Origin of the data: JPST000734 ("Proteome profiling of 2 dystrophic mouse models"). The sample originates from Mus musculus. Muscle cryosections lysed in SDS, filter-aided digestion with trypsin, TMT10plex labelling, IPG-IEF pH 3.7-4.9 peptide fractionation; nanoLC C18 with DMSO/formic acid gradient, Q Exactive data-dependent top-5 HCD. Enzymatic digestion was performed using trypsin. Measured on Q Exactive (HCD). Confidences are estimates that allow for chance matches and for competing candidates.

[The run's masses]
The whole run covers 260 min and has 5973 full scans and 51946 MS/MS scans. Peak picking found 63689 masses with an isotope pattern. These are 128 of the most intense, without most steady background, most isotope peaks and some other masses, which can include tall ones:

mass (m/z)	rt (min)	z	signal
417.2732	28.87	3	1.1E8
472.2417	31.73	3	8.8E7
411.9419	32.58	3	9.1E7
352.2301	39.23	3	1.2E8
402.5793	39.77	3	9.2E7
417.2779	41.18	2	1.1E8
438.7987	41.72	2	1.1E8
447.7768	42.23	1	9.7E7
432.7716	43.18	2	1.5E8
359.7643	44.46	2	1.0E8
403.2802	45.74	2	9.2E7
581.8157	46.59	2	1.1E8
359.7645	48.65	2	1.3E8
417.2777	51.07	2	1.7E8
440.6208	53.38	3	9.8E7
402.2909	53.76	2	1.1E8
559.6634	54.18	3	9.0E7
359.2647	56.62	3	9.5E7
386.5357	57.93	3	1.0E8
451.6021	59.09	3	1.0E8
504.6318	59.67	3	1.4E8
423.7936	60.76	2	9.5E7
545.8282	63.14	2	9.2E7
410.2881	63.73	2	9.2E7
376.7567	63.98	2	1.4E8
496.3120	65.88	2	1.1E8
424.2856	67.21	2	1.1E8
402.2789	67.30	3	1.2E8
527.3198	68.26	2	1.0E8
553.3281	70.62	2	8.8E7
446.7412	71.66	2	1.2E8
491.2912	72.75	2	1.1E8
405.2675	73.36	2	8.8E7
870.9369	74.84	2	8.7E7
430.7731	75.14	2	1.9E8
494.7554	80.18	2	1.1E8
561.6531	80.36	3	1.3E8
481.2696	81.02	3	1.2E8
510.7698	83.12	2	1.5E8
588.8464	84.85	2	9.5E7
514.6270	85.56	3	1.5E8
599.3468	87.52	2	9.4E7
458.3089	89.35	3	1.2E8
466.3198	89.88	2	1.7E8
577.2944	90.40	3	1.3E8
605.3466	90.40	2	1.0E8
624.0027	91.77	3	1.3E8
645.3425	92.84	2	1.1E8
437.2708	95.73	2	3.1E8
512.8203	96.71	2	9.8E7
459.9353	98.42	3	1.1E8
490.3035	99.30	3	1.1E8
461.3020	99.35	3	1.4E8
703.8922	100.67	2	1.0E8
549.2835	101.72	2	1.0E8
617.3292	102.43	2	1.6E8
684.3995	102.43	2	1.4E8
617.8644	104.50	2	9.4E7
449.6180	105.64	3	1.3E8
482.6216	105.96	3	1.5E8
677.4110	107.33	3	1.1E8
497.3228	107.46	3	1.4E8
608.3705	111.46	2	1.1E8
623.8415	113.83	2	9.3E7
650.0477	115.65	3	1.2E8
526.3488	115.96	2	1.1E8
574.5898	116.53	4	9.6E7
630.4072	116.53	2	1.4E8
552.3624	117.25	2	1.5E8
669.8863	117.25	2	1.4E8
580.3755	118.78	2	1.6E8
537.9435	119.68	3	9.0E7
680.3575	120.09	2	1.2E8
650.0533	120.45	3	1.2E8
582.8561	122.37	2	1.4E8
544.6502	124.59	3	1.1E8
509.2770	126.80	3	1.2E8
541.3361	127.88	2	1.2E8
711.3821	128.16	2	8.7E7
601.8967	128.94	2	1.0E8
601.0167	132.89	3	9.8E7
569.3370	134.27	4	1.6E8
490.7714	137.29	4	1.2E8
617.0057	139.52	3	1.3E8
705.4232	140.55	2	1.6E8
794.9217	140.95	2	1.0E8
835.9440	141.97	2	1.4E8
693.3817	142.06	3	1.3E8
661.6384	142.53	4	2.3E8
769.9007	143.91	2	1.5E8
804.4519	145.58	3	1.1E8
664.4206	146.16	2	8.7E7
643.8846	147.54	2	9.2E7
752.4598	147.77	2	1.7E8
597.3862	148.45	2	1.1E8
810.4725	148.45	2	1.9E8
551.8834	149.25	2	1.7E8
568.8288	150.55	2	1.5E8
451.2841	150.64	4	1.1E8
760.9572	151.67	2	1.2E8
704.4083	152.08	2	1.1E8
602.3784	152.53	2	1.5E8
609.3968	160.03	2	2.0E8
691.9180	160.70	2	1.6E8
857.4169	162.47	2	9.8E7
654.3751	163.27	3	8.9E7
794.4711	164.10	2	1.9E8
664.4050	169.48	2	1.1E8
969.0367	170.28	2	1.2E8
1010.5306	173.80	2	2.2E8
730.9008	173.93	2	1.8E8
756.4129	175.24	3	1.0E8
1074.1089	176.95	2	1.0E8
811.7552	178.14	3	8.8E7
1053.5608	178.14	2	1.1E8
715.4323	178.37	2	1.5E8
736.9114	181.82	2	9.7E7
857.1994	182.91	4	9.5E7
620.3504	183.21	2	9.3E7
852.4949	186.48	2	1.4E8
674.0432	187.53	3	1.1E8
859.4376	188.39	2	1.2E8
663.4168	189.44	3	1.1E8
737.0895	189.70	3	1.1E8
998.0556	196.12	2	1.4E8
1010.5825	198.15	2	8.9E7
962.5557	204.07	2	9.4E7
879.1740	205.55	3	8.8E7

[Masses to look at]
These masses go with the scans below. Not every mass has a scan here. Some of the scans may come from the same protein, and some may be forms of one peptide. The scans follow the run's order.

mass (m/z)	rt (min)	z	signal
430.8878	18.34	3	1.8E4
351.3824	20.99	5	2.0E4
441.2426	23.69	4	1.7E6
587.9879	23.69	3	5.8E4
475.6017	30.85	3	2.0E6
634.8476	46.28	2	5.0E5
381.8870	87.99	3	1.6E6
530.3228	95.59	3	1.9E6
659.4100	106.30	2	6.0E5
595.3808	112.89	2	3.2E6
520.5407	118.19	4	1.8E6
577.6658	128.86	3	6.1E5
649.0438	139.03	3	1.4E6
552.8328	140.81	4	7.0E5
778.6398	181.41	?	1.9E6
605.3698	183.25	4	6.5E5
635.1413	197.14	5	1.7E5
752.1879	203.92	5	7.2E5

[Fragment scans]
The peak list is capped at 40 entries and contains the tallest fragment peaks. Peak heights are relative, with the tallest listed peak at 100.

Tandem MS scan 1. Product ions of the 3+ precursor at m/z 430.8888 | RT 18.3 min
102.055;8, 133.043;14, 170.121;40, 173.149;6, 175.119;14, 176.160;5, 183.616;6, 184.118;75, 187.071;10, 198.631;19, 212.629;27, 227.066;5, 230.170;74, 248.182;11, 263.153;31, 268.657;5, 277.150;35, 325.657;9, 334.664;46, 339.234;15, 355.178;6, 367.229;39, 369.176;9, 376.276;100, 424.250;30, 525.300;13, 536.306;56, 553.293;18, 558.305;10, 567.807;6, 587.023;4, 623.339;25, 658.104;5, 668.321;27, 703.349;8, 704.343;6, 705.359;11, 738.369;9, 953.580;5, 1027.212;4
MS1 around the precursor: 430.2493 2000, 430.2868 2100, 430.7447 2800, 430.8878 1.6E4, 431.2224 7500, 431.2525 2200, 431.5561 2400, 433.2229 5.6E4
Identified fragments: E immonium = 102.06; C(cam) immonium = 133.04; b1^2 = 184.12; GE internal = 187.07; b2^2 = 212.63; tag ion = 230.17; y2^2 = 268.66; b3^2 = 277.15; b4-H2O^2 = 325.66; b4^2 = 334.66; a1 = 339.23; b1 = 367.23; b5-H2O^2 = 369.18; y1 = 376.28; b2 = 424.25; a3 = 525.30; y2 = 536.31; b3 = 553.29; y3 = 623.34; b4 = 668.32; y4 = 738.37
What it could be:
1. [+229.1629]-HGEDSC[+57.0215]K[+229.1629] [near certain]

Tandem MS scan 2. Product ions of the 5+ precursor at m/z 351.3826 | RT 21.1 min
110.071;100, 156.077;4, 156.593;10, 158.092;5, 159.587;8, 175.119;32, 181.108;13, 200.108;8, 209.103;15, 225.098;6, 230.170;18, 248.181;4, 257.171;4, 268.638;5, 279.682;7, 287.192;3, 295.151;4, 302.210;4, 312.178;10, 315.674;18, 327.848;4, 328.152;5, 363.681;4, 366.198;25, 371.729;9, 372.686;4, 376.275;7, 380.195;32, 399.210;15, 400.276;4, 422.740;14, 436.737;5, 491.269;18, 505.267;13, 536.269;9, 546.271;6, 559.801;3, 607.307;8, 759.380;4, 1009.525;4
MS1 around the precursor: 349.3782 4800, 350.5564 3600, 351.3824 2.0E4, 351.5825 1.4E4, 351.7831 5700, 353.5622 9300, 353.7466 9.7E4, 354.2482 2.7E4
Identified fragments: H immonium = 110.07; y2^2 = 156.59; y1-NH3 = 158.09; y1 = 175.12; HA-CO internal = 181.11; y3^2 = 200.11; HA internal = 209.10; HS internal = 225.10; tag ion = 230.17; y4^2 = 268.64; y2-NH3 = 295.15; y2 = 312.18; b3^2 = 315.67; y6-H2O^2 = 363.68; y6^2 = 372.69; b4^2 = 380.20; y3 = 399.21; b5^2 = 436.74; b6^2 = 505.27; y4 = 536.27; y5 = 607.31; b4 = 759.38; b6 = 1009.53
What it could be:
1. [+229.1629]-ERDELHHAHSHR [near certain]

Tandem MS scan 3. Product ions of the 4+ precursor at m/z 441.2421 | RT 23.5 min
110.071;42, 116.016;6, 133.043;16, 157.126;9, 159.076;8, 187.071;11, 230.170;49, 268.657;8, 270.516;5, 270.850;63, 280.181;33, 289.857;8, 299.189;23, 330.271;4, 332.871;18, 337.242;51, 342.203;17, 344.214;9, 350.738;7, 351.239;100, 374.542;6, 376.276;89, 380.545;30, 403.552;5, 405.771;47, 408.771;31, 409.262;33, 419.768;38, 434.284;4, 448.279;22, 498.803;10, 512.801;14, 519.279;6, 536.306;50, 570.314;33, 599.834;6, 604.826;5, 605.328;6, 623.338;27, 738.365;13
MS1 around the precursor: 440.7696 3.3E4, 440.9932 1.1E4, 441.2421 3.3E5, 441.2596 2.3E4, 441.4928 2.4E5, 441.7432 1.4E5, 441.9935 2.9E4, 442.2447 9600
Relative to scan 1, the neutral mass is about 471.29 Da heavier. Recurring here: that scan's y1, y2, y2^2, y3 and y4. Moved by the same mass, divided by the ion's charge: scan 1's b1^2 to 419.77 (b3^2 here), b2^2 to 448.28 (b4^2 here), b3^2 to 512.80 (b5^2 here), b4^2 to 570.31 (b6^2 here).
Identified fragments: H immonium = 110.07; C(cam) immonium = 133.04; GE-CO internal = 159.08; GE internal = 187.07; tag ion = 230.17; y2^2 = 268.66; b3^3 = 280.18; b4^3 = 299.19; b5^3 = 342.20; b1 = 344.21; b2^2 = 351.24; y1 = 376.28; b6^3 = 380.55; b3^2 = 419.77; b4^2 = 448.28; b5^2 = 512.80; y2-NH3 = 519.28; y2 = 536.31; b6^2 = 570.31; b7-H2O^2 = 604.83; y3-H2O = 605.33; y3 = 623.34; y4 = 738.37
What it could be:
1. [+229.1629]-NK[+229.1629]HGEDSC[+57.0215]K[+229.1629] [near certain]

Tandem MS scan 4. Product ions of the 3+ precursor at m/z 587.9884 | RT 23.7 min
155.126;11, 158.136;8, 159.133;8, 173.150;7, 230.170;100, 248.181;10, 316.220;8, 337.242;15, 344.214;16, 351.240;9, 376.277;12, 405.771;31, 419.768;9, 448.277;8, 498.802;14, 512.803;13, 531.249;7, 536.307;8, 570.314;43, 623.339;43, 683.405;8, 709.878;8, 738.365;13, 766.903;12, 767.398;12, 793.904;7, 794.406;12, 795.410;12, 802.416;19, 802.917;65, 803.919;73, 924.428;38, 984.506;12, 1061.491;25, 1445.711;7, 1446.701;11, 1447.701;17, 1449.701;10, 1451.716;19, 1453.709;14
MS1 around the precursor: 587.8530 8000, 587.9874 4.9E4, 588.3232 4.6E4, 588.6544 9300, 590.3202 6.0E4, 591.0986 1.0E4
Same neutral mass as scan 3, at another charge and at about the same time. Recurring here: scan 3's b3^2, b4^2, b5^2, b6^2, y1, y2, y3 and y4.
Identified fragments: tag ion = 230.17; a1 = 316.22; b1 = 344.21; b2^2 = 351.24; y1 = 376.28; b3^2 = 419.77; b4^2 = 448.28; b5^2 = 512.80; y7^2 = 531.25; y2 = 536.31; b6^2 = 570.31; y3 = 623.34; y8^2 = 709.88; y4 = 738.37; y6 = 924.43; y7 = 1061.49
What it could be:
1. [+229.1629]-NK[+229.1629]HGEDSC[+57.0215]K[+229.1629] [near certain]

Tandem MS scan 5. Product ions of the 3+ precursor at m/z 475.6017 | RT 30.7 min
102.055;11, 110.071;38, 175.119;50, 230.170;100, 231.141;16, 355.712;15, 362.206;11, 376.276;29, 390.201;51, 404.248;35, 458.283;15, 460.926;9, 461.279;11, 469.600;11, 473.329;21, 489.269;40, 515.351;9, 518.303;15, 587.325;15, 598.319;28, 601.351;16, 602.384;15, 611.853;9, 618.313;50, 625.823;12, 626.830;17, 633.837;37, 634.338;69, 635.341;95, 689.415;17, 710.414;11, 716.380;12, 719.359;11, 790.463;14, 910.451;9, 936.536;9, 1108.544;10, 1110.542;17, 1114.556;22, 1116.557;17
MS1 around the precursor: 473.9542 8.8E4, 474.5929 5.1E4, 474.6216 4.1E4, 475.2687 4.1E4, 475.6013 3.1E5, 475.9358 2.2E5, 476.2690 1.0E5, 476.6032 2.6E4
Identified fragments: E immonium = 102.06; y1 = 175.12; tag ion = 230.17; a1 = 362.21; b1 = 390.20; y5^2 = 404.25; a2 = 461.28; prec-H2O^3 = 469.60; b2 = 489.27; y2-NH3 = 515.35; y7^2 = 518.30; y3-NH3 = 602.38; b3 = 618.31; y4-NH3 = 689.42; b4 = 719.36; y5-NH3 = 790.46; y6 = 936.54
What it could be:
1. [+229.1629]-C[+57.0215]VETSSK[+229.1629]R [near certain]

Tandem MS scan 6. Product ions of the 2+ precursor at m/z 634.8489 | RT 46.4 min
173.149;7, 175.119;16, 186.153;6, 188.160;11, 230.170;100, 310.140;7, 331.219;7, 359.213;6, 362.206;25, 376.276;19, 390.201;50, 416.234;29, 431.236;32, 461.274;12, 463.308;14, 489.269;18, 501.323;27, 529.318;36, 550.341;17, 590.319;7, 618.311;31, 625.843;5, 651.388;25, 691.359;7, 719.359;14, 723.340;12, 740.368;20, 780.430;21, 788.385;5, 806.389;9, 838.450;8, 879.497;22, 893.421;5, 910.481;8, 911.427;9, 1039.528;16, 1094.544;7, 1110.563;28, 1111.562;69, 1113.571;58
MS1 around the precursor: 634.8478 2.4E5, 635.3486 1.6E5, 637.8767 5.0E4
Compared with scan 5, the neutral mass is about 156.10 Da lighter. Recurring here: scan 5's b1, b2, b3 and b4. Shifted by that mass: that scan's y6 to 780.43 (y5 here).
Identified fragments: tag ion = 230.17; a1 = 362.21; y1 = 376.28; b1 = 390.20; a2 = 461.27; y2 = 463.31; b2 = 489.27; y3 = 550.34; a3 = 590.32; b3 = 618.31; prec-H2O^2 = 625.84; y4 = 651.39; a4 = 691.36; b4 = 719.36; y5 = 780.43; b5-H2O = 788.39; b5 = 806.39; y6 = 879.50; b6 = 893.42
What it could be:
1. [+229.1629]-C[+57.0215]VETSSK[+229.1629] [near certain]
Probably mixed in: [+229.1629]-EGIPPDQQR, 2+, precursor 634.84. Ions: y1 = 175.12; b2 = 416.23; y3 = 431.24; b3 = 529.32; y6 = 740.37; b6 = 838.45; y8 = 910.48

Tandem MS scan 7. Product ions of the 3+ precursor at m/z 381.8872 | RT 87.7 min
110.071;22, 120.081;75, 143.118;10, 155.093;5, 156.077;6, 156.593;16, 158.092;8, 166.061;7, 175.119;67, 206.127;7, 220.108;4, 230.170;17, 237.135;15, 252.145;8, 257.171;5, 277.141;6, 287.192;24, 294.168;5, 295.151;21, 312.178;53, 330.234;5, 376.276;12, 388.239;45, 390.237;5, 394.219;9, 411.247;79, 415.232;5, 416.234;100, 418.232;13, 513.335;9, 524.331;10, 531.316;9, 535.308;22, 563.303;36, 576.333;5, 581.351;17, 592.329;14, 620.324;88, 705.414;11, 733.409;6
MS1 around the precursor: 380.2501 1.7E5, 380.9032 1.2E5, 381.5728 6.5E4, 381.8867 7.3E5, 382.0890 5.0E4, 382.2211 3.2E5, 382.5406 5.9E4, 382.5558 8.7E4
Identified fragments: H immonium = 110.07; F immonium = 120.08; y2^2 = 156.59; y1-NH3 = 158.09; y1 = 175.12; y3^2 = 206.13; tag ion = 230.17; VH internal = 237.14; b1 = 287.19; y2-H2O = 294.17; y2-NH3 = 295.15; y2 = 312.18; a2 = 388.24; y3-NH3 = 394.22; y3 = 411.25; b2 = 416.23; y4 = 524.33; a3 = 535.31; b3 = 563.30; y5 = 581.35; a4 = 592.33; b4 = 620.32; a5 = 705.41; b5 = 733.41
What it could be:
1. [+229.1629]-GEFGIVHR [near certain]

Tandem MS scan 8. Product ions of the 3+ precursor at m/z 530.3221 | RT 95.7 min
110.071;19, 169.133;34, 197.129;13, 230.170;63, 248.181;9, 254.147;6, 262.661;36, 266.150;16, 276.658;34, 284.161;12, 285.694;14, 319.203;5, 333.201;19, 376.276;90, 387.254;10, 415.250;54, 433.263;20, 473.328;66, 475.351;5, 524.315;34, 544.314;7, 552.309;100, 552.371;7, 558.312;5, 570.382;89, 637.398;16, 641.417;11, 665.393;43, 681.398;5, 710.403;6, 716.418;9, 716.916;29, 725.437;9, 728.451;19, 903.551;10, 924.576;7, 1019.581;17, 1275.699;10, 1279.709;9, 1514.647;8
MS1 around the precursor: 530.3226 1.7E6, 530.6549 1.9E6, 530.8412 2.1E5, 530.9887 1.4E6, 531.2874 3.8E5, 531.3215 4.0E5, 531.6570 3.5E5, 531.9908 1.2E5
Identified fragments: H immonium = 110.07; PV-CO internal = 169.13; PV internal = 197.13; tag ion = 230.17; APP internal = 266.15; b3^2 = 276.66; PVS internal = 284.16; y3^2 = 285.69; b4^2 = 333.20; y1 = 376.28; a2 = 387.25; b2 = 415.25; y2 = 473.33; b3 = 552.31; y3-H2O = 552.37; y3 = 570.38; a4 = 637.40; y4 = 641.42; b4 = 665.39; y5 = 728.45; y7 = 924.58; b8 = 1019.58
What it could be:
1. [+229.1629]-GQHLPVSAPPK[+229.1629] [near certain]

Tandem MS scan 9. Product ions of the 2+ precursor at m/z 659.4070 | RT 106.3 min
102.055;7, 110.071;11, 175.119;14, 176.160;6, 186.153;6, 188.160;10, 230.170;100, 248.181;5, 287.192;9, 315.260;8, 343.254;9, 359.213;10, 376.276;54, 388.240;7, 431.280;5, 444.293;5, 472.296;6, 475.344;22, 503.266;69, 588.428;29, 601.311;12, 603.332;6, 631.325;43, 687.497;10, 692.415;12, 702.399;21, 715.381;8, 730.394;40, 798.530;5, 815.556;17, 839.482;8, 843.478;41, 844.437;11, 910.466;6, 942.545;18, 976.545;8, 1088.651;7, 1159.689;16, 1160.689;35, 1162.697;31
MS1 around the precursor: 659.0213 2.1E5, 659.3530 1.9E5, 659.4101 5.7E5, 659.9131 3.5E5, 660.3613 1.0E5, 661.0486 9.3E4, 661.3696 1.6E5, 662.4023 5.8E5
Identified fragments: tag ion = 230.17; b1 = 287.19; y1 = 376.28; b2 = 388.24; y2 = 475.34; b3 = 503.27; y3 = 588.43; a4 = 603.33; b4 = 631.33; y4 = 687.50; a5 = 702.40; b5 = 730.39; y5-NH3 = 798.53; y5 = 815.56; b6 = 843.48; b7 = 942.55
What it could be:
1. [+229.1629]-GTDQVLVK[+229.1629] [near certain]

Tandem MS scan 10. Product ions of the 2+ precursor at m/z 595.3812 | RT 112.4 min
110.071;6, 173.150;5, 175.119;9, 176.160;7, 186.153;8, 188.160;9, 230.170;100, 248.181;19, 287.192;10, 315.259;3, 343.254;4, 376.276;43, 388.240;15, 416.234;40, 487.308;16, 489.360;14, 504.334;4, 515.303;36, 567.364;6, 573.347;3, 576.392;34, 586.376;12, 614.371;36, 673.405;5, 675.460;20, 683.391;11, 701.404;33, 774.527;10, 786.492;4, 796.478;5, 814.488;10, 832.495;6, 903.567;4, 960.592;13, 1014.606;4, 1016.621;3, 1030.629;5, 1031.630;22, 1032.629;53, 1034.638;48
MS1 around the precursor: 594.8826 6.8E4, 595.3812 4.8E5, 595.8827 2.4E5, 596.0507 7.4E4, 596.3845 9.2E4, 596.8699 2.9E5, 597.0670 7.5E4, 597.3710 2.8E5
Identified fragments: tag ion = 230.17; b1 = 287.19; y1 = 376.28; a2 = 388.24; b2 = 416.23; a3 = 487.31; y2 = 489.36; b3 = 515.30; y3 = 576.39; prec-H2O^2 = 586.38; b4 = 614.37; a5 = 673.41; y4 = 675.46; b5-H2O = 683.39; b5 = 701.40; y5 = 774.53; a6 = 786.49; b6-H2O = 796.48; b6 = 814.49; y6 = 903.57
What it could be:
1. [+229.1629]-GEVVSIK[+229.1629] [near certain]

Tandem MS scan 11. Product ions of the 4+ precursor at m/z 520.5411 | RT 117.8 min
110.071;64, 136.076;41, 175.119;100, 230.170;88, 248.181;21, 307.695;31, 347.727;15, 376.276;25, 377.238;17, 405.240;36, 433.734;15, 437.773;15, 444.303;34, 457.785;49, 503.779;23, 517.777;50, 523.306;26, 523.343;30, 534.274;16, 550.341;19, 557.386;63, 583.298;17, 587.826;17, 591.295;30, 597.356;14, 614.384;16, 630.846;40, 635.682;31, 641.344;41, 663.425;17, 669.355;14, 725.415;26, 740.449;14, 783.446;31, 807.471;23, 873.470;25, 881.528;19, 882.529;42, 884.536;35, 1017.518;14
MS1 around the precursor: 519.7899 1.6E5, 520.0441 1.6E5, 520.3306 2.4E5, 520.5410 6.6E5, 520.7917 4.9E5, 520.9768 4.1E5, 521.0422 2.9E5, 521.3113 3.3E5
Identified fragments: Y immonium = 136.08; y1 = 175.12; tag ion = 230.17; b3^2 = 307.70; y6^2 = 457.79; b6^2 = 517.78; y7^2 = 523.31; b7^2 = 583.30; y8^2 = 587.83; b3 = 614.38; b12^3 = 635.68; y9^2 = 669.36; b4-NH3 = 725.42; PGK[+229.1629]LD internal = 740.45; b6-NH3 = 1017.52
What it could be:
1. [+229.1629]-IRDQYEMPGK[+229.1629]LDR [near certain]

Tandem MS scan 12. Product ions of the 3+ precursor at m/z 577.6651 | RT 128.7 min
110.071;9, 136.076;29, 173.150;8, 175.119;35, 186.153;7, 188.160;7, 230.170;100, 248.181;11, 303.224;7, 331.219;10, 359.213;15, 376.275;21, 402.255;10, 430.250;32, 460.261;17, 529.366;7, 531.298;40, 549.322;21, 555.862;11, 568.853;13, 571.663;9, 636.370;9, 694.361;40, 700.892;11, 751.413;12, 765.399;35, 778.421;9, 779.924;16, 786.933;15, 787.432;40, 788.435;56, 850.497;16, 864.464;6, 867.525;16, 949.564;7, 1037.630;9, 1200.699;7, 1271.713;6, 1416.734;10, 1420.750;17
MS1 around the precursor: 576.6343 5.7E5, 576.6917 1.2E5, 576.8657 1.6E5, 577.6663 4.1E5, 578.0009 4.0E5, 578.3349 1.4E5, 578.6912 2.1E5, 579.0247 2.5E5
Identified fragments: Y immonium = 136.08; tag ion = 230.17; a1 = 303.22; b1 = 331.22; b2 = 460.26; y2-NH3 = 529.37; b3 = 531.30; prec-H2O^3 = 571.66; y9^2 = 636.37; b4 = 694.36; y10^2 = 700.89; b5 = 765.40; y5-NH3 = 850.50; b6 = 864.46; y5 = 867.53; y6-NH3 = 949.56; y7 = 1037.63; y8 = 1200.70
What it could be:
1. [+229.1629]-TEAYAVSSFK[+229.1629]R[+14.0157] [toss-up]

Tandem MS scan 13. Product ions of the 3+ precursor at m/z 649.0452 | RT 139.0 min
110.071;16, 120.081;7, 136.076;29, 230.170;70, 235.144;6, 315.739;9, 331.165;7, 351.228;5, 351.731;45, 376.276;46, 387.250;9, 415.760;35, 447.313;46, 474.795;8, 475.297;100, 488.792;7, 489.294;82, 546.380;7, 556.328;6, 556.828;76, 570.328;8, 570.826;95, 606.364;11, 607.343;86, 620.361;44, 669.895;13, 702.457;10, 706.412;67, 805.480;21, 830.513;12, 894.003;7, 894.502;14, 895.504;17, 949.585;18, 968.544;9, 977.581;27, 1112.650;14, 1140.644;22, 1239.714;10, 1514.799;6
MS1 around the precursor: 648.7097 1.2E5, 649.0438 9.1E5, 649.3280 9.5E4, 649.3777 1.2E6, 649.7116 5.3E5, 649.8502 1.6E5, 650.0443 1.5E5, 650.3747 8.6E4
Identified fragments: F immonium = 120.08; Y immonium = 136.08; tag ion = 230.17; b2^2 = 351.73; y1 = 376.28; b3^2 = 387.25; b4^2 = 415.76; y2 = 447.31; b5^2 = 489.29; b6^2 = 570.83; y3 = 607.34; b7^2 = 620.36; b8^2 = 669.90; b2 = 702.46; y4 = 706.41; y5 = 805.48; b4 = 830.51; a5 = 949.59; y6 = 968.54; b5 = 977.58; a6 = 1112.65; b6 = 1140.64; b7 = 1239.71
What it could be:
1. [+229.1629]-K[+229.1629]DAGFYVVC[+57.0215]AK[+229.1629] [near certain]

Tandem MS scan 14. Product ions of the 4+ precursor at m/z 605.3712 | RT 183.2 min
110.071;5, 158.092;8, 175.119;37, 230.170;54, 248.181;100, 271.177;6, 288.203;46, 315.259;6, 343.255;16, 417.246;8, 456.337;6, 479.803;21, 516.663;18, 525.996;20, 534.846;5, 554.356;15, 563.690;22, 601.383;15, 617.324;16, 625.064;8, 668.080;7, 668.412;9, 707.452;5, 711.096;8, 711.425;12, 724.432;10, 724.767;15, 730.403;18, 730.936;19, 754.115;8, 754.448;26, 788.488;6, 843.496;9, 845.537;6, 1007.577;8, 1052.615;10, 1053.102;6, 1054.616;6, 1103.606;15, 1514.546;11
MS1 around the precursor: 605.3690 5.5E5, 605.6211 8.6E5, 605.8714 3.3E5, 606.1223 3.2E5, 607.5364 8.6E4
Identified fragments: no ion series assigned
What it could be: not identified

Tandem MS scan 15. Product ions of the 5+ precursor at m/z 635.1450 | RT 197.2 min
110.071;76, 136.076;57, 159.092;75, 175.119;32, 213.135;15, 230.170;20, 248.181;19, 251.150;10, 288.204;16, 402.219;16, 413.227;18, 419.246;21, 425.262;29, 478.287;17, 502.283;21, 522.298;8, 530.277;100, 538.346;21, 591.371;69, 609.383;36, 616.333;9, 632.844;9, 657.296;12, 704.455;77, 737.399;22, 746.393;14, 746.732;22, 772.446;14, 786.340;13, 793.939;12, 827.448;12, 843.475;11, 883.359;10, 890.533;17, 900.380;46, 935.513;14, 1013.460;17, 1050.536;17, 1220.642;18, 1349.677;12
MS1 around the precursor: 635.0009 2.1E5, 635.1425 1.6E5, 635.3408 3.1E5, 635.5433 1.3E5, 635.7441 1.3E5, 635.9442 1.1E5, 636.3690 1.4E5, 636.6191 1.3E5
Identified fragments: H immonium = 110.07; Y immonium = 136.08; y1 = 175.12; y3^2 = 213.14; tag ion = 230.17; HI internal = 251.15; y2 = 288.20; b2 = 402.22; y3 = 425.26; a3 = 502.28; b3 = 530.28; y4 = 538.35; y5 = 609.38; b10^2 = 616.33; b12^2 = 737.40; b19^3 = 746.39; b19^3 isotope = 746.73; y6 = 772.45; b13^2 = 793.94; b6 = 827.45; b14^2 = 843.48; y7 = 935.51; y8 = 1050.54; y10 = 1220.64; y11 = 1349.68
What it could be:
1. [+229.1629]-DGQPLSLGPHIEIVHEGLDYYALHIR [very likely]

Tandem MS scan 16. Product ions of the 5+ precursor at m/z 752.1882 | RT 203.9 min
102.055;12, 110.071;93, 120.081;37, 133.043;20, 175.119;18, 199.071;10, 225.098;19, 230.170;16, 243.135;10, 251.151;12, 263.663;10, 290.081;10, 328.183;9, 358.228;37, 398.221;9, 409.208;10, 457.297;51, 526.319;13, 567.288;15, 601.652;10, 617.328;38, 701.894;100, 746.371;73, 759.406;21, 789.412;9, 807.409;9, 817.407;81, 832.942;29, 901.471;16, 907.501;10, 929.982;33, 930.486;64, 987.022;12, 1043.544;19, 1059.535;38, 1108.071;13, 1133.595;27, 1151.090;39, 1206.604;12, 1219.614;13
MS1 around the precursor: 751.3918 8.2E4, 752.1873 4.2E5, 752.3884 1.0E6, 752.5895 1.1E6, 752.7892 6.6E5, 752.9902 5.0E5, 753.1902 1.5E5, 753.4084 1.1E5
Identified fragments: E immonium = 102.06; H immonium = 110.07; F immonium = 120.08; C(cam) immonium = 133.04; y1 = 175.12; HS internal = 225.10; tag ion = 230.17; LE internal = 243.14; LH internal = 251.15; C[+57.0215]E internal = 290.08; b1 = 358.23; FLH internal = 398.22; b2 = 457.30; y4 = 567.29; b3 = 617.33; y11^2 = 701.89; b4 = 746.37; y12^2 = 759.41; a5 = 789.41; b5 = 817.41; y13^2 = 832.94; y14^2 = 901.47; y7 = 907.50; y15^2 = 929.98; b6 = 930.49; y17^2 = 1043.54; b7 = 1059.54; y9 = 1133.60; y19^2 = 1151.09; b8 = 1206.60; y20^2 = 1219.61
What it could be:
1. [+229.1629]-QVC[+57.0215]EALEFLHSQNIGHFDIRPENIIYQTR [near certain]

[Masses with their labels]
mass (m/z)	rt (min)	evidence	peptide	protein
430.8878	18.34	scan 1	[+229.1629]-HGEDSC[+57.0215]K[+229.1629]	Ttn
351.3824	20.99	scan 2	[+229.1629]-ERDELHHAHSHR	Hrc
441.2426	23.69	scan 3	[+229.1629]-NK[+229.1629]HGEDSC[+57.0215]K[+229.1629]	Ttn
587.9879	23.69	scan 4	[+229.1629]-NK[+229.1629]HGEDSC[+57.0215]K[+229.1629]	Ttn
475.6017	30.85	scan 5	[+229.1629]-C[+57.0215]VETSSK[+229.1629]R	Ttn
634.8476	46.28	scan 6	[+229.1629]-C[+57.0215]VETSSK[+229.1629]	Ttn
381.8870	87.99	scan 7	[+229.1629]-GEFGIVHR	Ttn
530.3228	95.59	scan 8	[+229.1629]-GQHLPVSAPPK[+229.1629]	Ttn
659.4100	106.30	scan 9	[+229.1629]-GTDQVLVK[+229.1629]	Ttn
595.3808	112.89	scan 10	[+229.1629]-GEVVSIK[+229.1629]	Ttn
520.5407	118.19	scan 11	[+229.1629]-IRDQYEMPGK[+229.1629]LDR	Ttn
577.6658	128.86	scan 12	[+229.1629]-TEAYAVSSFK[+229.1629]R[+14.0157] (only a guess)	Ttn, if the peptide is right
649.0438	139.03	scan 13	[+229.1629]-K[+229.1629]DAGFYVVC[+57.0215]AK[+229.1629]	Ttn
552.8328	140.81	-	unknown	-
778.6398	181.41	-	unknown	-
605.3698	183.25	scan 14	unknown	-
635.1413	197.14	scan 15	[+229.1629]-DGQPLSLGPHIEIVHEGLDYYALHIR	Ttn
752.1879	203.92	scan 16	[+229.1629]-QVC[+57.0215]EALEFLHSQNIGHFDIRPENIIYQTR	Ttn

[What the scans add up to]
- Scans 1, 3, 4, 5, 6, 7, 8, 9, 10, 11, 13, 15 and 16: 12 peptides of Titin (Ttn, A2ASS6). These scans cover residues 32831-32837, 32883-32893, 33049-33064, 33075-33082, 33143-33171, 33557-33565, 33619-33644, 33794-33806 and 34498-34508 of its 35213 residues. Scan 12 may belong here too.